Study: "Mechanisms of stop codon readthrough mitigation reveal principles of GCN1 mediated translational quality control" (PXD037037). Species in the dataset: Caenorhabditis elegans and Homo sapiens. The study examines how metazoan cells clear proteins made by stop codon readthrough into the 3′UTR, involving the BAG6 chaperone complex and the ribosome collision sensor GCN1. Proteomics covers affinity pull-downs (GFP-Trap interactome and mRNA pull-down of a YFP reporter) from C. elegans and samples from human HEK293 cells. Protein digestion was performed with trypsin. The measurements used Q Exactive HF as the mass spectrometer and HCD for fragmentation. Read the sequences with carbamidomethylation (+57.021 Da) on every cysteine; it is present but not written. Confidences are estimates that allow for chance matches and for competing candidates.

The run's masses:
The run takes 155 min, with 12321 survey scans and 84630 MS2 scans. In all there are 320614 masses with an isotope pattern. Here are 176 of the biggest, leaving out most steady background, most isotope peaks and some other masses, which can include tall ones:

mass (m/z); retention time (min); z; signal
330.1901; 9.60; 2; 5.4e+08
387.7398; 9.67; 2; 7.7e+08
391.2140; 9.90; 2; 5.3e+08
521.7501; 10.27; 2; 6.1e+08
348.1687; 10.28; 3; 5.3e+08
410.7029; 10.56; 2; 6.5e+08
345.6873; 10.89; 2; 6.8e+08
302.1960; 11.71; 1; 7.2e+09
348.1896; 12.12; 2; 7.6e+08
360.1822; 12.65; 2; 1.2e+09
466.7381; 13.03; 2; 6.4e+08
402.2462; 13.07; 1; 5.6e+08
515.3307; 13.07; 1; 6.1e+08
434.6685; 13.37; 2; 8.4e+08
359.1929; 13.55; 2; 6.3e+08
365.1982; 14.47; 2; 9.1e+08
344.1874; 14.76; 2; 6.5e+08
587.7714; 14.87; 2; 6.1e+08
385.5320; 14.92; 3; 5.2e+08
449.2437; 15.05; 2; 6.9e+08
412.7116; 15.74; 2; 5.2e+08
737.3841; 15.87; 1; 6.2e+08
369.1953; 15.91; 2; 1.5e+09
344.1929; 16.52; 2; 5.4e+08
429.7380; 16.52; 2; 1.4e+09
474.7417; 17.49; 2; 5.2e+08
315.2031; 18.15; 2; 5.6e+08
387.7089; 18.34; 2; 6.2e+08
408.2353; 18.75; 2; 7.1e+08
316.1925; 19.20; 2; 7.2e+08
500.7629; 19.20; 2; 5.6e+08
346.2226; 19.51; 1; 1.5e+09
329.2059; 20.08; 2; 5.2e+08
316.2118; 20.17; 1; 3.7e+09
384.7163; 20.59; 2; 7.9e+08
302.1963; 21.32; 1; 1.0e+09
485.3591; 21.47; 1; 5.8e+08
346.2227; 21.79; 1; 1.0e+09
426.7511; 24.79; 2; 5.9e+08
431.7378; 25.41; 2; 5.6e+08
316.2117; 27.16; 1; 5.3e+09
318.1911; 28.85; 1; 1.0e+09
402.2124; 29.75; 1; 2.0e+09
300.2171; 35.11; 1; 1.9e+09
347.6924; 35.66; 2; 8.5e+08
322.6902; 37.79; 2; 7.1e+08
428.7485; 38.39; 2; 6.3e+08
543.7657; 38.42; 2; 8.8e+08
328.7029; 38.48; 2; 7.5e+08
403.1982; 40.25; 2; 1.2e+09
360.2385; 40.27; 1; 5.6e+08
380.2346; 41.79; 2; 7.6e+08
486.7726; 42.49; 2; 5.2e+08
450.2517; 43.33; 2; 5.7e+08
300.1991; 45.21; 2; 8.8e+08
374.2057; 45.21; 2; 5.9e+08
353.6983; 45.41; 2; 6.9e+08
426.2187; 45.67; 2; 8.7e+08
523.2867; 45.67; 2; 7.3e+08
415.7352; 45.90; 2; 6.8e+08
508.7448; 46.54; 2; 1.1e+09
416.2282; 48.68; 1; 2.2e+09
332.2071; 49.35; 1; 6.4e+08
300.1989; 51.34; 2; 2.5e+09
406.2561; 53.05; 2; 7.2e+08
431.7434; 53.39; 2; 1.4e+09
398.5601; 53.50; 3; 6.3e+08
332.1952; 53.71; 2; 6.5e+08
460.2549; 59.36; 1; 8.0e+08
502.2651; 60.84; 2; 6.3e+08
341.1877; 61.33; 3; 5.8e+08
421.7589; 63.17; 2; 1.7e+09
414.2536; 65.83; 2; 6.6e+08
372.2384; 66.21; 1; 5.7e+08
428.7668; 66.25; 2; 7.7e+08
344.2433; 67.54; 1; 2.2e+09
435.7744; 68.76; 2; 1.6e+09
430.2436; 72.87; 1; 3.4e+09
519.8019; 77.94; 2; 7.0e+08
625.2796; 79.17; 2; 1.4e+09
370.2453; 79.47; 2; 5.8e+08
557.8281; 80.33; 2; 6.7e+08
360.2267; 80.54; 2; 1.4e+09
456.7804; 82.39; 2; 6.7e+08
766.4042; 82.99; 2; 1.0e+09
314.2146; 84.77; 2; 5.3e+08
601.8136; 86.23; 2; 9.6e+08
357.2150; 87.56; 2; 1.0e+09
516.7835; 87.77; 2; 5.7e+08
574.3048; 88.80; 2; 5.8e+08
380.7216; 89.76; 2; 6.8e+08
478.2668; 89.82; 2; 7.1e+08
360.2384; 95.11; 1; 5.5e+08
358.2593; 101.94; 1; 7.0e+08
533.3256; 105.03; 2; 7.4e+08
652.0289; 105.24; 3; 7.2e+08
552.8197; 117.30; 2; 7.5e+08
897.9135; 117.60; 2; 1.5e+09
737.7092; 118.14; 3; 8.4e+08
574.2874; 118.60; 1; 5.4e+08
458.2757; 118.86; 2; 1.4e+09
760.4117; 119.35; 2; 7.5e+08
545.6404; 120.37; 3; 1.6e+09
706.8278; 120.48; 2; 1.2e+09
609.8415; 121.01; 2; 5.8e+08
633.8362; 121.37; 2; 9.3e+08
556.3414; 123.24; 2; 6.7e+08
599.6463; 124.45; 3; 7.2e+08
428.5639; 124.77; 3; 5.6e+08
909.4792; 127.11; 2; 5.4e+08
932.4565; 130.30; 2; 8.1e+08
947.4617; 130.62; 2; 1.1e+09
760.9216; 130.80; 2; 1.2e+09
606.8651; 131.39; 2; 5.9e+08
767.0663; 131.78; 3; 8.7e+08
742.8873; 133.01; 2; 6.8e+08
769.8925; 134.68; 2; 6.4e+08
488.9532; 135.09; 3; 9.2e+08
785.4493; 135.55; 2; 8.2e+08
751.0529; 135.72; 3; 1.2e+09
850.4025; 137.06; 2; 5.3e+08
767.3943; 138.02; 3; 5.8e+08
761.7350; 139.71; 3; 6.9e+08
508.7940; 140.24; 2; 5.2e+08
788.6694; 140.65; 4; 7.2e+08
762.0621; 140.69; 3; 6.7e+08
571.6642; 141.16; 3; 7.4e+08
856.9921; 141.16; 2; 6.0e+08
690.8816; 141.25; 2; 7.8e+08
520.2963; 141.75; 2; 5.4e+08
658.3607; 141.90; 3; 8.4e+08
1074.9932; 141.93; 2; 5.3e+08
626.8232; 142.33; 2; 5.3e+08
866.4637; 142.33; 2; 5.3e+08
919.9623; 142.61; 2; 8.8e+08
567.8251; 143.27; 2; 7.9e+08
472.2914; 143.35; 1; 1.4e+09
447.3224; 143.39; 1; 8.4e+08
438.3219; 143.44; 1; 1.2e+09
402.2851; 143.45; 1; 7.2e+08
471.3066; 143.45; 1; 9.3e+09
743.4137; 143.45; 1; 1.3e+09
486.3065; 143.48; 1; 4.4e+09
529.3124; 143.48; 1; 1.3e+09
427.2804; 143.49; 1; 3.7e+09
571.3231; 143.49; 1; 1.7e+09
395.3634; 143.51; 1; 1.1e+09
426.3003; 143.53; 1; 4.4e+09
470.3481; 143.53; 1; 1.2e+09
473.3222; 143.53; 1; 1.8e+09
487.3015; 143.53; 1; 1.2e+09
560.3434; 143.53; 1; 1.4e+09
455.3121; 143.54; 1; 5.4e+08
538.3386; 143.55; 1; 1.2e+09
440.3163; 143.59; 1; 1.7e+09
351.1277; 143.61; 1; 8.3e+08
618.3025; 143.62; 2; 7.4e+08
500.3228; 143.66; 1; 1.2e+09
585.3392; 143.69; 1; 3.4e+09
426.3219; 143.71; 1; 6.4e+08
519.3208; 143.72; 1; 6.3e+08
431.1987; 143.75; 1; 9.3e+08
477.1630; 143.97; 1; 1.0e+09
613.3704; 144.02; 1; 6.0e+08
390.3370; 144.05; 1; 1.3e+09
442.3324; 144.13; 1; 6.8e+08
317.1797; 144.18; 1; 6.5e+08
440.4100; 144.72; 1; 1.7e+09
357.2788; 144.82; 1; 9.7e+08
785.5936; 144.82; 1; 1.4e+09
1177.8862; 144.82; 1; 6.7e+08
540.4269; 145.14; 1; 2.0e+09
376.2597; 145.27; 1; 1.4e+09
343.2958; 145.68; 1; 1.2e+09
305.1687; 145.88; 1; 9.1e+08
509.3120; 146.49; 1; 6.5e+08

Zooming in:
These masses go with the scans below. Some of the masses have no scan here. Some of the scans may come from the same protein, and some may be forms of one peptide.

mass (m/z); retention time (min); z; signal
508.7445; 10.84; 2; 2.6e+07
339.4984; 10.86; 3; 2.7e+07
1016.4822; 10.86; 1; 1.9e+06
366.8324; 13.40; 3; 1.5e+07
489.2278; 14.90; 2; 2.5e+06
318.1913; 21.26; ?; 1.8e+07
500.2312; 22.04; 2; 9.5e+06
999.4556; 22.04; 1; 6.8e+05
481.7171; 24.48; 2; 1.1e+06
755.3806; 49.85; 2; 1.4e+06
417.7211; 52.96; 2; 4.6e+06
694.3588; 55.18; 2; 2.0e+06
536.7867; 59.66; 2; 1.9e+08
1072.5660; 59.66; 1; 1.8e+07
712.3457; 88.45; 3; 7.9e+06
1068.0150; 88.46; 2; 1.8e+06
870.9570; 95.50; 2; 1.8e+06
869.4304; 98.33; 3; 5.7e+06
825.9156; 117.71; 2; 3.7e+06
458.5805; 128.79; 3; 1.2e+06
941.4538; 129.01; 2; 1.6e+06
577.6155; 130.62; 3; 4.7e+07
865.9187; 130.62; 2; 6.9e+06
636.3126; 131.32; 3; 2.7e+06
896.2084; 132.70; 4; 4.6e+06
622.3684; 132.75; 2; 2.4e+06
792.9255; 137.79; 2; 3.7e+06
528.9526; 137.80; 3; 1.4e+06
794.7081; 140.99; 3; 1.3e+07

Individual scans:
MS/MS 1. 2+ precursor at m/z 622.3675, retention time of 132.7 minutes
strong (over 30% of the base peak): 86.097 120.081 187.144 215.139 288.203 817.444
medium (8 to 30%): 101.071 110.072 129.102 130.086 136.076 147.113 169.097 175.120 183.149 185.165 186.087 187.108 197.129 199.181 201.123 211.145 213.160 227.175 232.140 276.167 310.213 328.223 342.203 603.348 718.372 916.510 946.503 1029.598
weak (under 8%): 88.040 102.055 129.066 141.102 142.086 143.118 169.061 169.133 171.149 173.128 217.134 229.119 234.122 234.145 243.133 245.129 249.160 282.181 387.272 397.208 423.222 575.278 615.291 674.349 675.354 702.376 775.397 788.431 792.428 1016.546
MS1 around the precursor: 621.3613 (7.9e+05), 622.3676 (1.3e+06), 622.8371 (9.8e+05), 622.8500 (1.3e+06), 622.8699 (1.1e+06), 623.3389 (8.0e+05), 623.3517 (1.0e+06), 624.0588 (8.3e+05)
Assignment: TLIVSDIDIVR
Estimated confidence: secure, 99%
Other possibilities: none close
Assignments:
86.097 → immonium L/I
88.040 → immonium D
175.120 → y1
187.144 → a2
197.129 → b2-18
215.139 → b2
310.213 → b3-18
328.223 → b3
342.203 → int IDI
387.272 → y3
817.444 → y7
916.510 → y8
1029.598 → y9

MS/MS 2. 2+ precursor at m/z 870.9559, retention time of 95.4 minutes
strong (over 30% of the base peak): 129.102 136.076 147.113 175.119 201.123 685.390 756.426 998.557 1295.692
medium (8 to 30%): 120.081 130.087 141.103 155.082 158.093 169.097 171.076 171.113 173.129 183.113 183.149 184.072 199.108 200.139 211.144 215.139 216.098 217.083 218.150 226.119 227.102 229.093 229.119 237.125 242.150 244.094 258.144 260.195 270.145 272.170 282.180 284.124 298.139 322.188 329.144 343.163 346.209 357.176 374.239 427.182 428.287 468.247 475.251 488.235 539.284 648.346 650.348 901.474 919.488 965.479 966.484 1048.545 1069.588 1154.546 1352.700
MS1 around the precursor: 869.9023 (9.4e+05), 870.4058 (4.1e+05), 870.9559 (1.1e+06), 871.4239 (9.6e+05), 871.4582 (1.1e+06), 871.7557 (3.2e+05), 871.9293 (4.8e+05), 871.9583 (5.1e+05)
Assignment: VTSTGPEAELAPIEQAK
Estimated confidence: secure, 99%
Other possibilities: none close
Assignments:
129.102 → y1-18
130.087 → y1-17
141.103 → int AP-28
147.113 → y1
155.082 → int GP
169.097 → int AP
173.129 → a2
183.113 → b2-18
183.149 → int PI-28
199.108 → int PE-28
200.139 → y2-18
201.123 → b2
211.144 → int PI
218.150 → y2
227.102 → int PE
270.145 → b3-18
282.180 → int LAP
284.124 → int GPE
298.139 → int PEA
329.144 → int EQA
343.163 → int STGP
346.209 → y3
427.182 → int PEAE
468.247 → int PIEQ
475.251 → y4
539.284 → int PIEQA
648.346 → y12^2+
685.390 → y6
756.426 → y7
998.557 → y9
1069.588 → y10
1295.692 → y12
1352.700 → y13

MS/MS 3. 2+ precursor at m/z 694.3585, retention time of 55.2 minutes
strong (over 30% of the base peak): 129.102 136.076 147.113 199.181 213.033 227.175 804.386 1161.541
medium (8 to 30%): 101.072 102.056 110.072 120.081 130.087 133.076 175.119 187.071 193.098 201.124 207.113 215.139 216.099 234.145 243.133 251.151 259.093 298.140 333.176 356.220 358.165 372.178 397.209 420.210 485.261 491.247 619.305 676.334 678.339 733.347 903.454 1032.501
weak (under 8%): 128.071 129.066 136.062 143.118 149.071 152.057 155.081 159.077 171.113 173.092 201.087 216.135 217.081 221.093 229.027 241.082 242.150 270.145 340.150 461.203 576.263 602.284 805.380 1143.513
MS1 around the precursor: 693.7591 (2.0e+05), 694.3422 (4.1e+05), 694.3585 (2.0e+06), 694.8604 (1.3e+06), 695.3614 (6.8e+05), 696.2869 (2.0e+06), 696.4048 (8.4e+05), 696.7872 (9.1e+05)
Assignment: IIEEVANQASGEK
Estimated confidence: secure, 99%
Other possibilities: none close
Assignments:
101.072 → immonium Q
102.056 → immonium E
129.102 → y1-18
130.087 → y1-17
143.118 → int VA-28
147.113 → y1
159.077 → int AS
171.113 → int VA
187.071 → int GE
199.181 → a2
215.139 → int IE-28
216.099 → int ASG
227.175 → b2
241.082 → int EE-18
243.133 → int IE
259.093 → int EE
333.176 → y3
356.220 → b3
372.178 → int IEE
420.210 → y4
485.261 → b4
491.247 → y5
602.284 → y6-17
619.305 → y6
733.347 → y7
804.386 → y8
903.454 → y9
1032.501 → y10
1161.541 → y11

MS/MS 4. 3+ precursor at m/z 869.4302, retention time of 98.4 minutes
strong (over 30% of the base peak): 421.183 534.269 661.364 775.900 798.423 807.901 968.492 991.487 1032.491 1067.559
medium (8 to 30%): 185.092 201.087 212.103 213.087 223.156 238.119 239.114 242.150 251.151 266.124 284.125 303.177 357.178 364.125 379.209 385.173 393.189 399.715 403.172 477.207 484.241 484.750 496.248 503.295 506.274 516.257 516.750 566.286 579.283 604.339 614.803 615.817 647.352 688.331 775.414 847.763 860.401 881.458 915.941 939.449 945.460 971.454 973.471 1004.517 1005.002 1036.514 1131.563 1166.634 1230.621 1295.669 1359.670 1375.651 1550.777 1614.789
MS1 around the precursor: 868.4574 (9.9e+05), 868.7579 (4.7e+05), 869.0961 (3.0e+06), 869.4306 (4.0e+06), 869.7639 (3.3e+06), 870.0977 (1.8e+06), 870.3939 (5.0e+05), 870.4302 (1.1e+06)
Assignment: no reliable match

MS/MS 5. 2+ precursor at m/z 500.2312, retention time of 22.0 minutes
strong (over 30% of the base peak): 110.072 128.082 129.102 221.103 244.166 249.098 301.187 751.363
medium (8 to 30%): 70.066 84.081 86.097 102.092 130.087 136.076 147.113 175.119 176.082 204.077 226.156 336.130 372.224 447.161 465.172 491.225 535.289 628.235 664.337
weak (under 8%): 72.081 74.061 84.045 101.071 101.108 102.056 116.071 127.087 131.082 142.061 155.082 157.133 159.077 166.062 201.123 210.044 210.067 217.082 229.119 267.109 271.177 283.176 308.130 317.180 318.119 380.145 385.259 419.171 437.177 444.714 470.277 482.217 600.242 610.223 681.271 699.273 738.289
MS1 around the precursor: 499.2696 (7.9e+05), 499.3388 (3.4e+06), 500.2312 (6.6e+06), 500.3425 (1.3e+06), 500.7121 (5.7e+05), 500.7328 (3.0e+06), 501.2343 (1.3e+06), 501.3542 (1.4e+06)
Assignment: (-17.03)-QHSEYAGPK
Estimated confidence: secure, 99%
Other possibilities: none close
Assignments:
70.066 → immonium P
84.045 → a1
84.081 → immonium K-17
101.071 → immonium Q
101.108 → immonium K
102.056 → immonium E
110.072 → immonium H
127.087 → int GP-28
129.102 → y1-18
130.087 → y1-17
136.076 → immonium Y
147.113 → y1
155.082 → int GP
217.082 → int SE
221.103 → a2
226.156 → y2-18
244.166 → y2
249.098 → b2
283.176 → y3-18
301.187 → y3
318.119 → b3-18
336.130 → b3
372.224 → y4
380.145 → int SEY
437.177 → a4
444.714 → y8^2+
447.161 → b4-18
465.172 → b4
491.225 → prec-18^2+
535.289 → y5
600.242 → a5
610.223 → b5-18
628.235 → b5
699.273 → b6
738.289 → b7-18
751.363 → y7

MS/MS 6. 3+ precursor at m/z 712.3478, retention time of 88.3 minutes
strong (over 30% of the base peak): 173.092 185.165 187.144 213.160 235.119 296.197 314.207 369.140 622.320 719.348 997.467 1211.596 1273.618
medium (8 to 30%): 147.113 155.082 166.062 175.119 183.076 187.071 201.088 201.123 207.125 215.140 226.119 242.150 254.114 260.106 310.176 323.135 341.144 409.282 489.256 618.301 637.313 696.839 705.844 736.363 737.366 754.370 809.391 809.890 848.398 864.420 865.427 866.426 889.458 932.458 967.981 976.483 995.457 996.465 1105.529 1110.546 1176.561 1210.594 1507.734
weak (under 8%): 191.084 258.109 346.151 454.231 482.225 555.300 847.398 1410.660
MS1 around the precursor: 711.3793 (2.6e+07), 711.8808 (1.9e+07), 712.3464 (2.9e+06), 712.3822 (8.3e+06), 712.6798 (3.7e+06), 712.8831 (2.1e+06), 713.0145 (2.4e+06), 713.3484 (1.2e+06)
Assignment: EAADLQPHPAESGITEQWR
Estimated confidence: secure, 99%
Other possibilities: none close
Assignments:
173.092 → a2
175.119 → y1
183.076 → b2-18
201.088 → b2
254.114 → b3-18
258.109 → int AAD
369.140 → b4-18
454.231 → int DLQP
482.225 → b5-18
489.256 → y3
618.301 → y4
637.313 → y11^2+
696.839 → y12-18^2+
705.844 → y12^2+
719.348 → y5
754.370 → y13^2+
809.391 → y14-18^2+
809.890 → y14-17^2+
866.426 → y15-17^2+
889.458 → y7
932.458 → y16^2+
967.981 → y17^2+
976.483 → y8
1105.529 → y9
1176.561 → y10
1273.618 → y11
1507.734 → y13
Further peaks fit a co-eluting peptide: IVTIMQNPSQYK (2+), giving y1 147.113, b2 213.160, y2 310.176, b3 314.207, y5 622.320, y6 736.363, y7 864.420, y8 995.457

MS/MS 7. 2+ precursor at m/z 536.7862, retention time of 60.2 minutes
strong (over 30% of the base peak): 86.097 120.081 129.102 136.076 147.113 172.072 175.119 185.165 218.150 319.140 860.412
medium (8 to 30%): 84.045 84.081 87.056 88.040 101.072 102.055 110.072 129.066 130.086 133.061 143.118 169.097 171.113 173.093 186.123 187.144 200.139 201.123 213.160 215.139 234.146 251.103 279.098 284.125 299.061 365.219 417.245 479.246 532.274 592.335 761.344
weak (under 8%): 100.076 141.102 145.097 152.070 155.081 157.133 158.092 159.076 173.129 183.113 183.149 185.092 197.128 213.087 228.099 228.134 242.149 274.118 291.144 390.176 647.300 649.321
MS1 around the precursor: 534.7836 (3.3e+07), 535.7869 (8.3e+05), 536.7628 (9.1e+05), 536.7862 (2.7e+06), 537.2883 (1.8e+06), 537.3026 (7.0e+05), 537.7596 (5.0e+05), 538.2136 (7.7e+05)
Assignment: VIVNDDLER
Estimated confidence: secure, 99%
Other possibilities: none close
Assignments:
84.045 → immonium E-18
86.097 → immonium L/I
87.056 → immonium N
88.040 → immonium D
102.055 → immonium E
158.092 → y1-17
175.119 → y1
185.165 → a2
213.160 → b2
417.245 → y3
532.274 → y4
647.300 → y5
761.344 → y6
860.412 → y7

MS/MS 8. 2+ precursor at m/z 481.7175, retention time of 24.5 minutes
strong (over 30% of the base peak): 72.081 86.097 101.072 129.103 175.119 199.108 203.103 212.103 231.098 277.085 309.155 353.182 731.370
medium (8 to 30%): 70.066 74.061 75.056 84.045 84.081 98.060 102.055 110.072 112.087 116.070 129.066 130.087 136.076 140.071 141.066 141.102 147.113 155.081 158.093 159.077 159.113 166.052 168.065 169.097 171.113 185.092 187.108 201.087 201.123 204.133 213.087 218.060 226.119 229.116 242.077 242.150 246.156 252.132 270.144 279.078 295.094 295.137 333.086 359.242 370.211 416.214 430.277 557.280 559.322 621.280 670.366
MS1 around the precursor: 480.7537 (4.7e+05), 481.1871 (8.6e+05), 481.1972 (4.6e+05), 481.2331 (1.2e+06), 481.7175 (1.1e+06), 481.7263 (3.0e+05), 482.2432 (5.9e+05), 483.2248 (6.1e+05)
Assignment: GCDITPDGK
Estimated confidence: probable, 90%
Other possibilities: none close
Assignments:
70.066 → immonium P
74.061 → immonium T
84.081 → immonium K-17
86.097 → immonium L/I
129.103 → y1-18
130.087 → y1-17
147.113 → y1
187.108 → y2-17
204.133 → y2
218.060 → b2
333.086 → b3
416.214 → y4
Further peaks fit a co-eluting peptide: TEGDEALAR (2+), giving y1 175.119, b2 231.098, y2 246.156, y3 359.242, y4 430.277, y5 559.322, y7 731.370

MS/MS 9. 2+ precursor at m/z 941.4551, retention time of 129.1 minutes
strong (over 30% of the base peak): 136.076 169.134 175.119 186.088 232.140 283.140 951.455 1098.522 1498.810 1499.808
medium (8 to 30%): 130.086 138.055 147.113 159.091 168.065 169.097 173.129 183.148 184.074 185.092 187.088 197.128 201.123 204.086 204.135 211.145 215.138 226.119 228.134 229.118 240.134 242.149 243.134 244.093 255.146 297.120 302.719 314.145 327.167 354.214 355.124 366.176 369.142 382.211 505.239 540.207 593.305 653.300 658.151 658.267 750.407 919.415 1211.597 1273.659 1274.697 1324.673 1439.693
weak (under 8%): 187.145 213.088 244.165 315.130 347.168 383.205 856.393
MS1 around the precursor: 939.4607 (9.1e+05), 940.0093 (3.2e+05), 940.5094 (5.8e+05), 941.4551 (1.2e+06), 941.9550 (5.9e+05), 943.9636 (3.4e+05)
Assignment: EGQQDLLFPSYVSADGR
Estimated confidence: secure, 99%
Other possibilities: none close
Assignments:
136.076 → immonium Y
175.119 → y1
232.140 → y2
244.093 → int ADG
297.120 → b3-18
314.145 → int GQQ
315.130 → b3
347.168 → y3
505.239 → y5
540.207 → b5-18
653.300 → b6-18
951.455 → y9
1098.522 → y10
1211.597 → y11
1324.673 → y12

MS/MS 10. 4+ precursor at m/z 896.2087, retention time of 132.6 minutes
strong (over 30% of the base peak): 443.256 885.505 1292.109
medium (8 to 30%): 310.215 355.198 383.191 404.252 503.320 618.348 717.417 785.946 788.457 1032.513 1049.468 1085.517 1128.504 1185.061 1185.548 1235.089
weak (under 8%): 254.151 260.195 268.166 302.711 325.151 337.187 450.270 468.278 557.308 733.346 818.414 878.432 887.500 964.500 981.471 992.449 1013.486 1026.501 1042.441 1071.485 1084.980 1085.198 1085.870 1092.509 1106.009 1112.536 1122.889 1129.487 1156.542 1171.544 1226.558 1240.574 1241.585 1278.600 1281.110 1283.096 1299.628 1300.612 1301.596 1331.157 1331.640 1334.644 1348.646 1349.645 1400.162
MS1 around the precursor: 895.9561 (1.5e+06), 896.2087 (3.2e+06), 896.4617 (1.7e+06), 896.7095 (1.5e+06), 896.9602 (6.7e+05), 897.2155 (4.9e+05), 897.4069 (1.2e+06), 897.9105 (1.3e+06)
Assignment: LTISAPSLHTTTEGDETRDIGSGENIPAVDVGSLK picked at isotope +1
Estimated confidence: probable, 90%
Other possibilities: none close
Assignments:
260.195 → y2
268.166 → int PAV
310.215 → b3-18
383.191 → int PAVD
404.252 → y4
443.256 → y9^2+
468.278 → b5-18
503.320 → y5
618.348 → y6
717.417 → y7
788.457 → y8
885.505 → y9
964.500 → y19^2+
1013.486 → b19^2+
1032.513 → y30^3+
1085.198 → y32^3+
1122.889 → y33^3+
1226.558 → b24-17^2+
1235.089 → b24^2+
1283.096 → b25-18^2+
1292.109 → b25^2+
1331.157 → y26^2+
1348.646 → b26^2+

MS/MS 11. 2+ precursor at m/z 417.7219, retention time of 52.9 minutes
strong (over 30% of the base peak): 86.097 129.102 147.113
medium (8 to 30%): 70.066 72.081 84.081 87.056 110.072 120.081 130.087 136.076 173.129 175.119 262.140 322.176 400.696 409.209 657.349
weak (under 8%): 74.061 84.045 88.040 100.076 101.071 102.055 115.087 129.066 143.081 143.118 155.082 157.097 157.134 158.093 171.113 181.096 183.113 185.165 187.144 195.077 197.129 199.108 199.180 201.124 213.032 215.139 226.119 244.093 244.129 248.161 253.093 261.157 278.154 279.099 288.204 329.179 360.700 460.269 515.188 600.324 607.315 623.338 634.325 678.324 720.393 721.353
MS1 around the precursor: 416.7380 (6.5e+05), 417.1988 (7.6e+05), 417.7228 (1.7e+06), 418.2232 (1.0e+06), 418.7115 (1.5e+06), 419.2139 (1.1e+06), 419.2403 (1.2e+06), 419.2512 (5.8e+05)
Assignment: NPTLFDK
Estimated confidence: probable, 85%
Other possibilities: anything else (outside chance, 15%)
Assignments:
70.066 → immonium P
74.061 → immonium T
84.081 → immonium K-17
86.097 → immonium L/I
87.056 → a1
88.040 → immonium D
120.081 → immonium F
129.102 → y1-18
130.087 → y1-17
147.113 → y1
171.113 → int PT-28
181.096 → int PT-18
187.144 → int TL-28
195.077 → b2-17
197.129 → int TL-18
199.108 → int PT
215.139 → int TL
244.129 → y2-18
262.140 → y2
360.700 → y6^2+
409.209 → y3
623.338 → y5
720.393 → y6

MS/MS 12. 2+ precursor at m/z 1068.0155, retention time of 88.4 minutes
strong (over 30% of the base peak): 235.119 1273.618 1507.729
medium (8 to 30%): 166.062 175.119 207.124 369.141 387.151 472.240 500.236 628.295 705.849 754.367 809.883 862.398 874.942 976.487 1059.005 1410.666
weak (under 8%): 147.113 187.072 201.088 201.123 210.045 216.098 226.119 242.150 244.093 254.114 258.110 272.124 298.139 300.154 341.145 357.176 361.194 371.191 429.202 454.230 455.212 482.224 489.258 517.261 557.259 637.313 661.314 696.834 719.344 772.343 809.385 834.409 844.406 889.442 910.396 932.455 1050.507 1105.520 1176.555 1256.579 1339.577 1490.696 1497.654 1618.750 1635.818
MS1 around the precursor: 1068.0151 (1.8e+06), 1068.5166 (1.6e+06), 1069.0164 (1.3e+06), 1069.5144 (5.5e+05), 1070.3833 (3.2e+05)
Same neutral mass as scan 6, at another charge and at about the same time. Shared peaks include that scan's y9, y10, y11, y11^2+, y12^2+, y13, y13^2+ and y16^2+.
Assignment: EAADLQPHPAESGITEQWR
Estimated confidence: secure, 99%
Other possibilities: none close
Assignments:
175.119 → y1
187.072 → int AD
201.088 → b2
207.124 → int PH-28
226.119 → int QP
235.119 → int PH
242.150 → int LQ
254.114 → b3-18
258.110 → int EQ
272.124 → b3
298.139 → int PAE
300.154 → int ADL
357.176 → int DLQ
361.194 → y2
369.141 → b4-18
371.191 → int AADL
387.151 → b4
454.230 → int DLQP
472.240 → a5
482.224 → b5-18
489.258 → y3
500.236 → b5
628.295 → b6
637.313 → y11^2+
696.834 → y12-18^2+
705.849 → y12^2+
719.344 → y5
754.367 → y13^2+
809.385 → y14-18^2+
809.883 → y14-17^2+
834.409 → a8
844.406 → b8-18
862.398 → b8
874.942 → y15^2+
889.442 → y7
932.455 → y16^2+
976.487 → y8
1059.005 → prec-18^2+
1105.520 → y9
1176.555 → y10
1256.579 → y11-17
1273.618 → y11
1410.666 → y12
1490.696 → y13-17
1507.729 → y13
1618.750 → y14-17

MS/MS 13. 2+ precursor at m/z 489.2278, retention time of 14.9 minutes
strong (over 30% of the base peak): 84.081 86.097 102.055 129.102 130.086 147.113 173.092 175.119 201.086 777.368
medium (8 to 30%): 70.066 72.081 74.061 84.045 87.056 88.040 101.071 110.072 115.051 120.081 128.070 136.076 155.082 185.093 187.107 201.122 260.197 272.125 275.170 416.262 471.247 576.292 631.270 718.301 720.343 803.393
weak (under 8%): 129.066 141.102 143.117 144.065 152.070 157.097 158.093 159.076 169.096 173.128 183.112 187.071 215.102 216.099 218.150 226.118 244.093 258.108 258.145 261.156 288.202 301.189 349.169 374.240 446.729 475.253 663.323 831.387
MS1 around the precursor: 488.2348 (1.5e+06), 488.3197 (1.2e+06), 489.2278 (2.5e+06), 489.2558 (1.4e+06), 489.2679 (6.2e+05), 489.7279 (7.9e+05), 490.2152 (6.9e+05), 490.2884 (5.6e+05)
Assignment: AEGGSCQLR
Estimated confidence: secure, 99%
Other possibilities: none close
Assignments:
84.045 → immonium E-18
86.097 → immonium L/I
101.071 → immonium Q
102.055 → immonium E
158.093 → y1-17
173.092 → a2
175.119 → y1
201.086 → b2
244.093 → int EGG
258.108 → b3
288.202 → y2
416.262 → y3
576.292 → y4
663.323 → y5
720.343 → y6
777.368 → y7

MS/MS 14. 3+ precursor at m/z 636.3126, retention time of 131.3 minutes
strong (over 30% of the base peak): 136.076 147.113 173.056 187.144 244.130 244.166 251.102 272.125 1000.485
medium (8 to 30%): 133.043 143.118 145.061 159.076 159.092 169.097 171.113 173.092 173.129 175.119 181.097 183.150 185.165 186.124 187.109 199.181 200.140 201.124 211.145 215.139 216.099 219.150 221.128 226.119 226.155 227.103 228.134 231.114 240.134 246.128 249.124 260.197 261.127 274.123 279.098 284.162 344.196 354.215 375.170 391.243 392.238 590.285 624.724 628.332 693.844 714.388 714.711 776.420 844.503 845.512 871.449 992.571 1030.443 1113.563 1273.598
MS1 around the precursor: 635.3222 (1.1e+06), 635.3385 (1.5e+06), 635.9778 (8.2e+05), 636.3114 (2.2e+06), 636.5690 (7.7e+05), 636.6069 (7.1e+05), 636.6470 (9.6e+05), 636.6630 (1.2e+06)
Assignment: N(+0.98)GVFTICIESHQFQPK picked at isotope +1
Estimated confidence: favoured, 80%
Other possibilities: anything else (outside chance, 20%)
Assignments:
133.043 → immonium C(cam)
145.061 → a2
147.113 → y1
173.056 → b2
226.155 → y2-18
244.130 → a3
244.166 → y2
272.125 → b3
354.215 → y3-18
375.170 → int TIC
693.844 → y11^2+
871.449 → y7
1000.485 → y8
1113.563 → y9
1273.598 → y10

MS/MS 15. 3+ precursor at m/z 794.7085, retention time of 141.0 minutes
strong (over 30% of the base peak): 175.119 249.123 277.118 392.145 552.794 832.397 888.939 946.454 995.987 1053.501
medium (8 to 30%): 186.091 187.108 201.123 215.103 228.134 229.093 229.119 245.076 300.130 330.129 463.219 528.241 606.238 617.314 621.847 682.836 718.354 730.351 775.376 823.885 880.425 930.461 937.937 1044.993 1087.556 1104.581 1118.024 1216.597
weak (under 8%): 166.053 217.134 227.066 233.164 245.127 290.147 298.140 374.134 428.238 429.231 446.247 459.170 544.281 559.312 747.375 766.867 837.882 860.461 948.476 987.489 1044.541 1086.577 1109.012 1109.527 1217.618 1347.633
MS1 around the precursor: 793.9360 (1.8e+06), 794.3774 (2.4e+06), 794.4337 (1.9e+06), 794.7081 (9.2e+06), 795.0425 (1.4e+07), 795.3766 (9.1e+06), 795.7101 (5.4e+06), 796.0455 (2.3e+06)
Assignment: FEDVDINNAMEPFLTAERDR
Estimated confidence: secure, 99%
Other possibilities: none close
Assignments:
175.119 → y1
187.108 → int DV-28
201.123 → int DI-28
215.103 → int DV
217.134 → int PF-28
227.066 → int ED-18
228.134 → int IN
229.093 → int NN
229.119 → int DI
245.076 → int ED
245.127 → int PF
249.123 → a2
277.118 → b2
290.147 → y2
300.130 → int NNA
330.129 → int DVD
374.134 → b3-18
392.145 → b3
428.238 → y3-18
446.247 → y3
459.170 → int EDVD
544.281 → y9-17^2+
552.794 → y9^2+
606.238 → b5
617.314 → y10^2+
682.836 → y11^2+
718.354 → y12^2+
730.351 → y6-17
747.375 → y6
766.867 → y13-17^2+
775.376 → y13^2+
823.885 → y14-17^2+
832.397 → y14^2+
860.461 → y7
880.425 → y15-17^2+
888.939 → y15^2+
937.937 → y16-17^2+
946.454 → y16^2+
995.987 → y17^2+
1044.993 → y18-17^2+
1053.501 → y18^2+
1086.577 → y9-18
1087.556 → y9-17
1104.581 → y9
1109.012 → y19-18^2+
1118.024 → y19^2+
1216.597 → y10-17
1347.633 → y11-17

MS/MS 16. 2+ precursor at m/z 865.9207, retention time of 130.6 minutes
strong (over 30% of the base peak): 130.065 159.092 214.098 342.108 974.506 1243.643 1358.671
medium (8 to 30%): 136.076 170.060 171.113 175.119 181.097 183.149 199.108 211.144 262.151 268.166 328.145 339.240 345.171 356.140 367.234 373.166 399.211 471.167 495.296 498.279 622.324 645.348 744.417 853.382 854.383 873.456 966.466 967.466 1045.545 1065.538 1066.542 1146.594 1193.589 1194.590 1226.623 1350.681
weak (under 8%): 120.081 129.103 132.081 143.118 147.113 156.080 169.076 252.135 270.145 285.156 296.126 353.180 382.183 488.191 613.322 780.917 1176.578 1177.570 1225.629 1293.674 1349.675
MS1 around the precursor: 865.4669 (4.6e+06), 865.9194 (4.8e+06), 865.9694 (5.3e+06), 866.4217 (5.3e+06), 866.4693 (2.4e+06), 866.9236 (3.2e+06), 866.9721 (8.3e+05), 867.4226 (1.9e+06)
Assignment: WWDPTATEVFVHSR
Estimated confidence: secure, 99%
Other possibilities: none close
Assignments:
120.081 → immonium F
159.092 → immonium W
175.119 → y1
181.097 → int PT-18
199.108 → int PT
252.135 → int PTA-18
262.151 → y2
270.145 → int PTA
345.171 → a2
373.166 → b2
382.183 → y3-17
399.211 → y3
488.191 → b3
498.279 → y4
613.322 → y11-18^2+
622.324 → y11^2+
645.348 → y5
744.417 → y6
873.456 → y7
974.506 → y8
1045.545 → y9
1146.594 → y10
1225.629 → y11-18
1226.623 → y11-17
1243.643 → y11
1358.671 → y12
Further peaks fit a co-eluting peptide: GLPLGVQVIGNQYTDR (2+), giving b2 171.113, b3 268.166, y7 853.382, y8 966.466, y9 1065.538, y10 1193.589, y12 1349.675

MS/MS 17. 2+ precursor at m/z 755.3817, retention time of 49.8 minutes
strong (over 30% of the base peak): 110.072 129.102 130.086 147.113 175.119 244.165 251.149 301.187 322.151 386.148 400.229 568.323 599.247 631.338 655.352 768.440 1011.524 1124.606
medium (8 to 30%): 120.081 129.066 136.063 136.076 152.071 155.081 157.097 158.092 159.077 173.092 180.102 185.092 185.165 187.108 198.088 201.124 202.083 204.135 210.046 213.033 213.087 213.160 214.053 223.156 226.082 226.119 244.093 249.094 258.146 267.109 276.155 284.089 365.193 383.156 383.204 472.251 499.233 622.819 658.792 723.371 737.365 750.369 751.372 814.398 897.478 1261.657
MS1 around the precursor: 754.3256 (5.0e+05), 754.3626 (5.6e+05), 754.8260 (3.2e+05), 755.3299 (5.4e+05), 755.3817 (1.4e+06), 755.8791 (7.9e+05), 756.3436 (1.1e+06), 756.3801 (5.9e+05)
Assignment: unknown

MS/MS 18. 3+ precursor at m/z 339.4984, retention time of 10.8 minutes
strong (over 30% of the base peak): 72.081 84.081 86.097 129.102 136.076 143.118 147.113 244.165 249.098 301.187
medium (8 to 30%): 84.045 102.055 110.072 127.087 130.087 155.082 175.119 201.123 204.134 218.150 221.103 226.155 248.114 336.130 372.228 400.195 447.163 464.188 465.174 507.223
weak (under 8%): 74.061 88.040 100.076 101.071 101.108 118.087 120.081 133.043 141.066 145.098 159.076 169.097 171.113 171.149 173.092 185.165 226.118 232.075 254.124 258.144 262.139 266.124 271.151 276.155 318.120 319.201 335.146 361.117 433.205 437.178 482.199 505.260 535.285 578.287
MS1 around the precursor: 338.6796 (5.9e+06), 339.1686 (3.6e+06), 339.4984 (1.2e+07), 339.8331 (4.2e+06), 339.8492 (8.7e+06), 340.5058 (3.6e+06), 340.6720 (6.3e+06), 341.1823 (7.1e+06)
Compared with scan 5, this peptide measures about 17.03 Da heavier. The peaks in common include scan 5's y1, y2, y3, y4 and y5. Moved by the same mass: scan 5's b2 to 266.124, b4 to 482.199.
Assignment: QHSEYAGPK
Estimated confidence: secure, 99%
Other possibilities: none close
Assignments:
74.061 → y1^2+
84.045 → immonium E-18
84.081 → immonium K-17
101.071 → a1
101.108 → immonium K
102.055 → immonium E
110.072 → immonium H
127.087 → int GP-28
129.102 → y1-18
130.087 → y1-17
136.076 → immonium Y
147.113 → y1
155.082 → int GP
226.118 → int AGP
226.155 → y2-18
244.165 → y2
248.114 → b2-18
249.098 → b2-17
266.124 → b2
301.187 → y3
335.146 → b3-18
336.130 → b3-17
372.228 → y4
464.188 → b4-18
465.174 → b4-17
482.199 → b4
535.285 → y5

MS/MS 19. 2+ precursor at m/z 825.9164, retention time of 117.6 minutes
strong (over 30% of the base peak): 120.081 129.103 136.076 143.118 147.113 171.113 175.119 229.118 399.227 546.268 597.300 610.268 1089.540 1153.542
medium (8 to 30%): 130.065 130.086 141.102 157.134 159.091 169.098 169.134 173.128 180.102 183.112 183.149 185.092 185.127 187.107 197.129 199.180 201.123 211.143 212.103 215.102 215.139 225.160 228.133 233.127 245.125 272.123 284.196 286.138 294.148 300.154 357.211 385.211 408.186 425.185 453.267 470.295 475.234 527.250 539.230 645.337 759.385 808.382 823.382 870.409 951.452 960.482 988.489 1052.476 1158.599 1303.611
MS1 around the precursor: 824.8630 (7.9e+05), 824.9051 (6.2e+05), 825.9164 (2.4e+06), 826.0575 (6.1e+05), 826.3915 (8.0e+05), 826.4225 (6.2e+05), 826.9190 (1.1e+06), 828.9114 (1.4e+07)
Assignment: GLLDVTTQNVANMM(+15.99)K
Estimated confidence: probable, 95%
Other possibilities: none close
Assignments:
129.103 → y1-18
130.086 → y1-17
143.118 → a2
147.113 → y1
171.113 → b2
284.196 → b3
294.148 → y2
399.227 → b4
425.185 → y3
475.234 → y4-64
539.230 → y4
546.268 → y5-64
610.268 → y5
645.337 → y6-64
759.385 → y7-64
823.382 → y7
951.452 → y8
988.489 → y9-64
1052.476 → y9
1089.540 → y10-64
1153.542 → y10

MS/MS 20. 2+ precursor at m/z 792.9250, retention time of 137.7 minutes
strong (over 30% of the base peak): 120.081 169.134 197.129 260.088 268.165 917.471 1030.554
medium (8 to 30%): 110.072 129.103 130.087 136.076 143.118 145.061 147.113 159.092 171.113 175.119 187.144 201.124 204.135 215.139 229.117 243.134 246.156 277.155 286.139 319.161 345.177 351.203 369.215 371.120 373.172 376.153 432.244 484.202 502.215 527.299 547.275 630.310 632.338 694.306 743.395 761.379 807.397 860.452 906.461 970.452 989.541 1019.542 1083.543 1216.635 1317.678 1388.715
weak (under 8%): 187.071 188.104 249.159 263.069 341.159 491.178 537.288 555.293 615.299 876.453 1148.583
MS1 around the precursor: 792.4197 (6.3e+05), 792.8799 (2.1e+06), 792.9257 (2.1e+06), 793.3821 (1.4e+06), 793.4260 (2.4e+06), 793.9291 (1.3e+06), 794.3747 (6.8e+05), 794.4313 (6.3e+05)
Assignment: PVATWLGVESLGEAR
Estimated confidence: secure, 99%
Other possibilities: none close
Assignments:
143.118 → int VA-28
159.092 → immonium W
169.134 → a2
171.113 → int VA
175.119 → y1
187.071 → int GE
197.129 → b2
201.124 → int SL
229.117 → int VE
246.156 → y2
268.165 → b3
286.139 → int GVE
351.203 → b4-18
369.215 → b4
373.172 → int GVES
527.299 → y5-18
537.288 → b5-18
555.293 → b5
632.338 → y6
761.379 → y7
860.452 → y8
917.471 → y9
1030.554 → y10
1216.635 → y11
1317.678 → y12
1388.715 → y13

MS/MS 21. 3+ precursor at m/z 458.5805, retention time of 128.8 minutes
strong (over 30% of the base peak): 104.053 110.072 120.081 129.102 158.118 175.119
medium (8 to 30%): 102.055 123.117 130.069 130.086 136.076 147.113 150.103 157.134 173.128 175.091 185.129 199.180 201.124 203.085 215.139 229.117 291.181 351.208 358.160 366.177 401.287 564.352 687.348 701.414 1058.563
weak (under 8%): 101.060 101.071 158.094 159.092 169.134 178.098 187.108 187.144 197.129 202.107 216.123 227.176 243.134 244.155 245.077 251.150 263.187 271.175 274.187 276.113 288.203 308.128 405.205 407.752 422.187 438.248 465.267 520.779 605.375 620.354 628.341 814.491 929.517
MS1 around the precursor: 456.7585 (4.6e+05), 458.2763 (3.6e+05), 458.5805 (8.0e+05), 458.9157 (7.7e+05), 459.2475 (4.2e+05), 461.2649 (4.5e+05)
Assignment: MALEDIHYLIR
Estimated confidence: secure, 99%
Other possibilities: none close
Assignments:
102.055 → immonium E
104.053 → immonium M
110.072 → immonium H
136.076 → immonium Y
158.094 → y1-17
175.091 → a2
175.119 → y1
203.085 → b2
271.175 → y2-17
288.203 → y2
351.208 → y5^2+
358.160 → int LED
366.177 → int DIH
401.287 → y3
407.752 → y6^2+
465.267 → y7^2+
520.779 → y8-18^2+
564.352 → y4
701.414 → y5
814.491 → y6
929.517 → y7
1058.563 → y8

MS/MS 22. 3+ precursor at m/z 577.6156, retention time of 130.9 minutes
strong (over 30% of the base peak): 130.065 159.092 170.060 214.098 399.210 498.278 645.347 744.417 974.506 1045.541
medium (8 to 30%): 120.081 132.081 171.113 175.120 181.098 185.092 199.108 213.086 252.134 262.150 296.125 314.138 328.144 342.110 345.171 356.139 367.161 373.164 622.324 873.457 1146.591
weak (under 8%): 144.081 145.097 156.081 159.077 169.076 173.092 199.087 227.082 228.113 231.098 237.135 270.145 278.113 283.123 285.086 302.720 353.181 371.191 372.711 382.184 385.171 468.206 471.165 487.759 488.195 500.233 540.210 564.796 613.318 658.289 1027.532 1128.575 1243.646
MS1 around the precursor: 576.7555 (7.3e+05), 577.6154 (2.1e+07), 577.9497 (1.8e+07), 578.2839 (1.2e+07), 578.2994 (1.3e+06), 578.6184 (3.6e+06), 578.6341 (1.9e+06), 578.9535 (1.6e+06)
Same neutral mass as scan 16, in a different charge state and at about the same time. The peaks in common include scan 16's y5, y6, y7, y8, y9, y10, y11 and y11^2+.
Assignment: WWDPTATEVFVHSR
Estimated confidence: secure, 99%
Other possibilities: none close
Assignments:
120.081 → immonium F
145.097 → int TA-28
159.092 → immonium W
171.113 → int PT-28
173.092 → int TA
175.120 → y1
181.098 → int PT-18
185.092 → int DP-28
199.108 → int PT
213.086 → int DP
231.098 → int TE
237.135 → int VH
252.134 → int PTA-18
262.150 → y2
270.145 → int PTA
296.125 → int DPT-18
314.138 → int DPT
345.171 → a2
371.191 → int PTAT
372.711 → y6^2+
373.164 → b2
382.184 → y3-17
385.171 → int DPTA
399.210 → y3
487.759 → y8^2+
488.195 → b3
498.278 → y4
500.233 → int PTATE
564.796 → y10-18^2+
613.318 → y11-18^2+
622.324 → y11^2+
645.347 → y5
744.417 → y6
873.457 → y7
974.506 → y8
1027.532 → y9-18
1045.541 → y9
1128.575 → y10-18
1146.591 → y10
1243.646 → y11

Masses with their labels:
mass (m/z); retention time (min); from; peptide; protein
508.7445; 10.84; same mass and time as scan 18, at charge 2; QHSEYAGPK; ndua-13
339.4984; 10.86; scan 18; QHSEYAGPK; ndua-13
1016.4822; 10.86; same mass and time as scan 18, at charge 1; QHSEYAGPK; ndua-13
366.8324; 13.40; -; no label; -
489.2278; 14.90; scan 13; AEGGSCQLR; rpia-1
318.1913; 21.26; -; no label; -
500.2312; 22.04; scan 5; (-17.03)-QHSEYAGPK; ndua-13
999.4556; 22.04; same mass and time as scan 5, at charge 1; (-17.03)-QHSEYAGPK; ndua-13
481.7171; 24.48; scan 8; GCDITPDGK; acox-3
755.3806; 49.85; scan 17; no label; -
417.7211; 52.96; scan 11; NPTLFDK; guk-1
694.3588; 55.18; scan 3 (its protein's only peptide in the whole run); IIEEVANQASGEK; UPF0496 protein (O61933) (rests on one peptide)
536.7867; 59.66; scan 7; VIVNDDLER; guk-1
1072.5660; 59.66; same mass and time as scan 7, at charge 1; VIVNDDLER; guk-1
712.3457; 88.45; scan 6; EAADLQPHPAESGITEQWR; cap-1
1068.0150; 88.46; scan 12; EAADLQPHPAESGITEQWR; cap-1
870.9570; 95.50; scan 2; VTSTGPEAELAPIEQAK; rpia-1
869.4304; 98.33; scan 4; no label; -
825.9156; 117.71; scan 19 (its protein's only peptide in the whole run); GLLDVTTQNVANMM(+15.99)K; skr-3 (rests on one peptide)
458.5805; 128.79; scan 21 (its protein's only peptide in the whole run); MALEDIHYLIR; taf-13 (rests on one peptide)
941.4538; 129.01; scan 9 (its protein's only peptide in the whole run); EGQQDLLFPSYVSADGR; sax-3 (rests on one peptide)
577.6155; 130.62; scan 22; WWDPTATEVFVHSR; ndua-13
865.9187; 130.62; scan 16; WWDPTATEVFVHSR; ndua-13
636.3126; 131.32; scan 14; N(+0.98)GVFTICIESHQFQPK picked at isotope +1 (uncertain); cap-1, if the peptide is right
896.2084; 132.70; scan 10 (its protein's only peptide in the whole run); LTISAPSLHTTTEGDETRDIGSGENIPAVDVGSLK picked at isotope +1; UPF0496 protein (O61933) (rests on one peptide)
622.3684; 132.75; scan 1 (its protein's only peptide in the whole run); TLIVSDIDIVR; cyp-13A10 (rests on one peptide)
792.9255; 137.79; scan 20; PVATWLGVESLGEAR; acox-3
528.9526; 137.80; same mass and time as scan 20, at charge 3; PVATWLGVESLGEAR; acox-3
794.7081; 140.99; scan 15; FEDVDINNAMEPFLTAERDR; ndua-13

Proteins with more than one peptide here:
- Scans 2 and 13: 2 peptides of Probable-ribose 5-phosphate isomerase (rpia-1, P41994). These scans cover residues 2-18 and 168-176 of its 251 residues.
- Scans 3 and 10: 2 peptides of UPF0496 protein (CELE_R09A1.3, O61933). These scans cover residues 158-170 and 181-215 of its 317 residues.
- Scans 5, 15, 16, 18 and 22: 3 peptides of NADH dehydrogenase [ubiquinone] 1 alpha subcomplex subunit 13 (ndua-13, O44955). These scans cover residues 63-82, 123-136 and 148-156 of its 171 residues.
- Scans 7 and 11: 2 peptides of guanylate kinase (guk-1, P91425). These scans cover residues 182-197 of its 216 residues.
- Scans 8 and 20: 2 peptides of Acyl-coenzyme A oxidase acox-3 (acox-3, Q20992). These scans cover residues 257-265 and 391-405 of its 667 residues.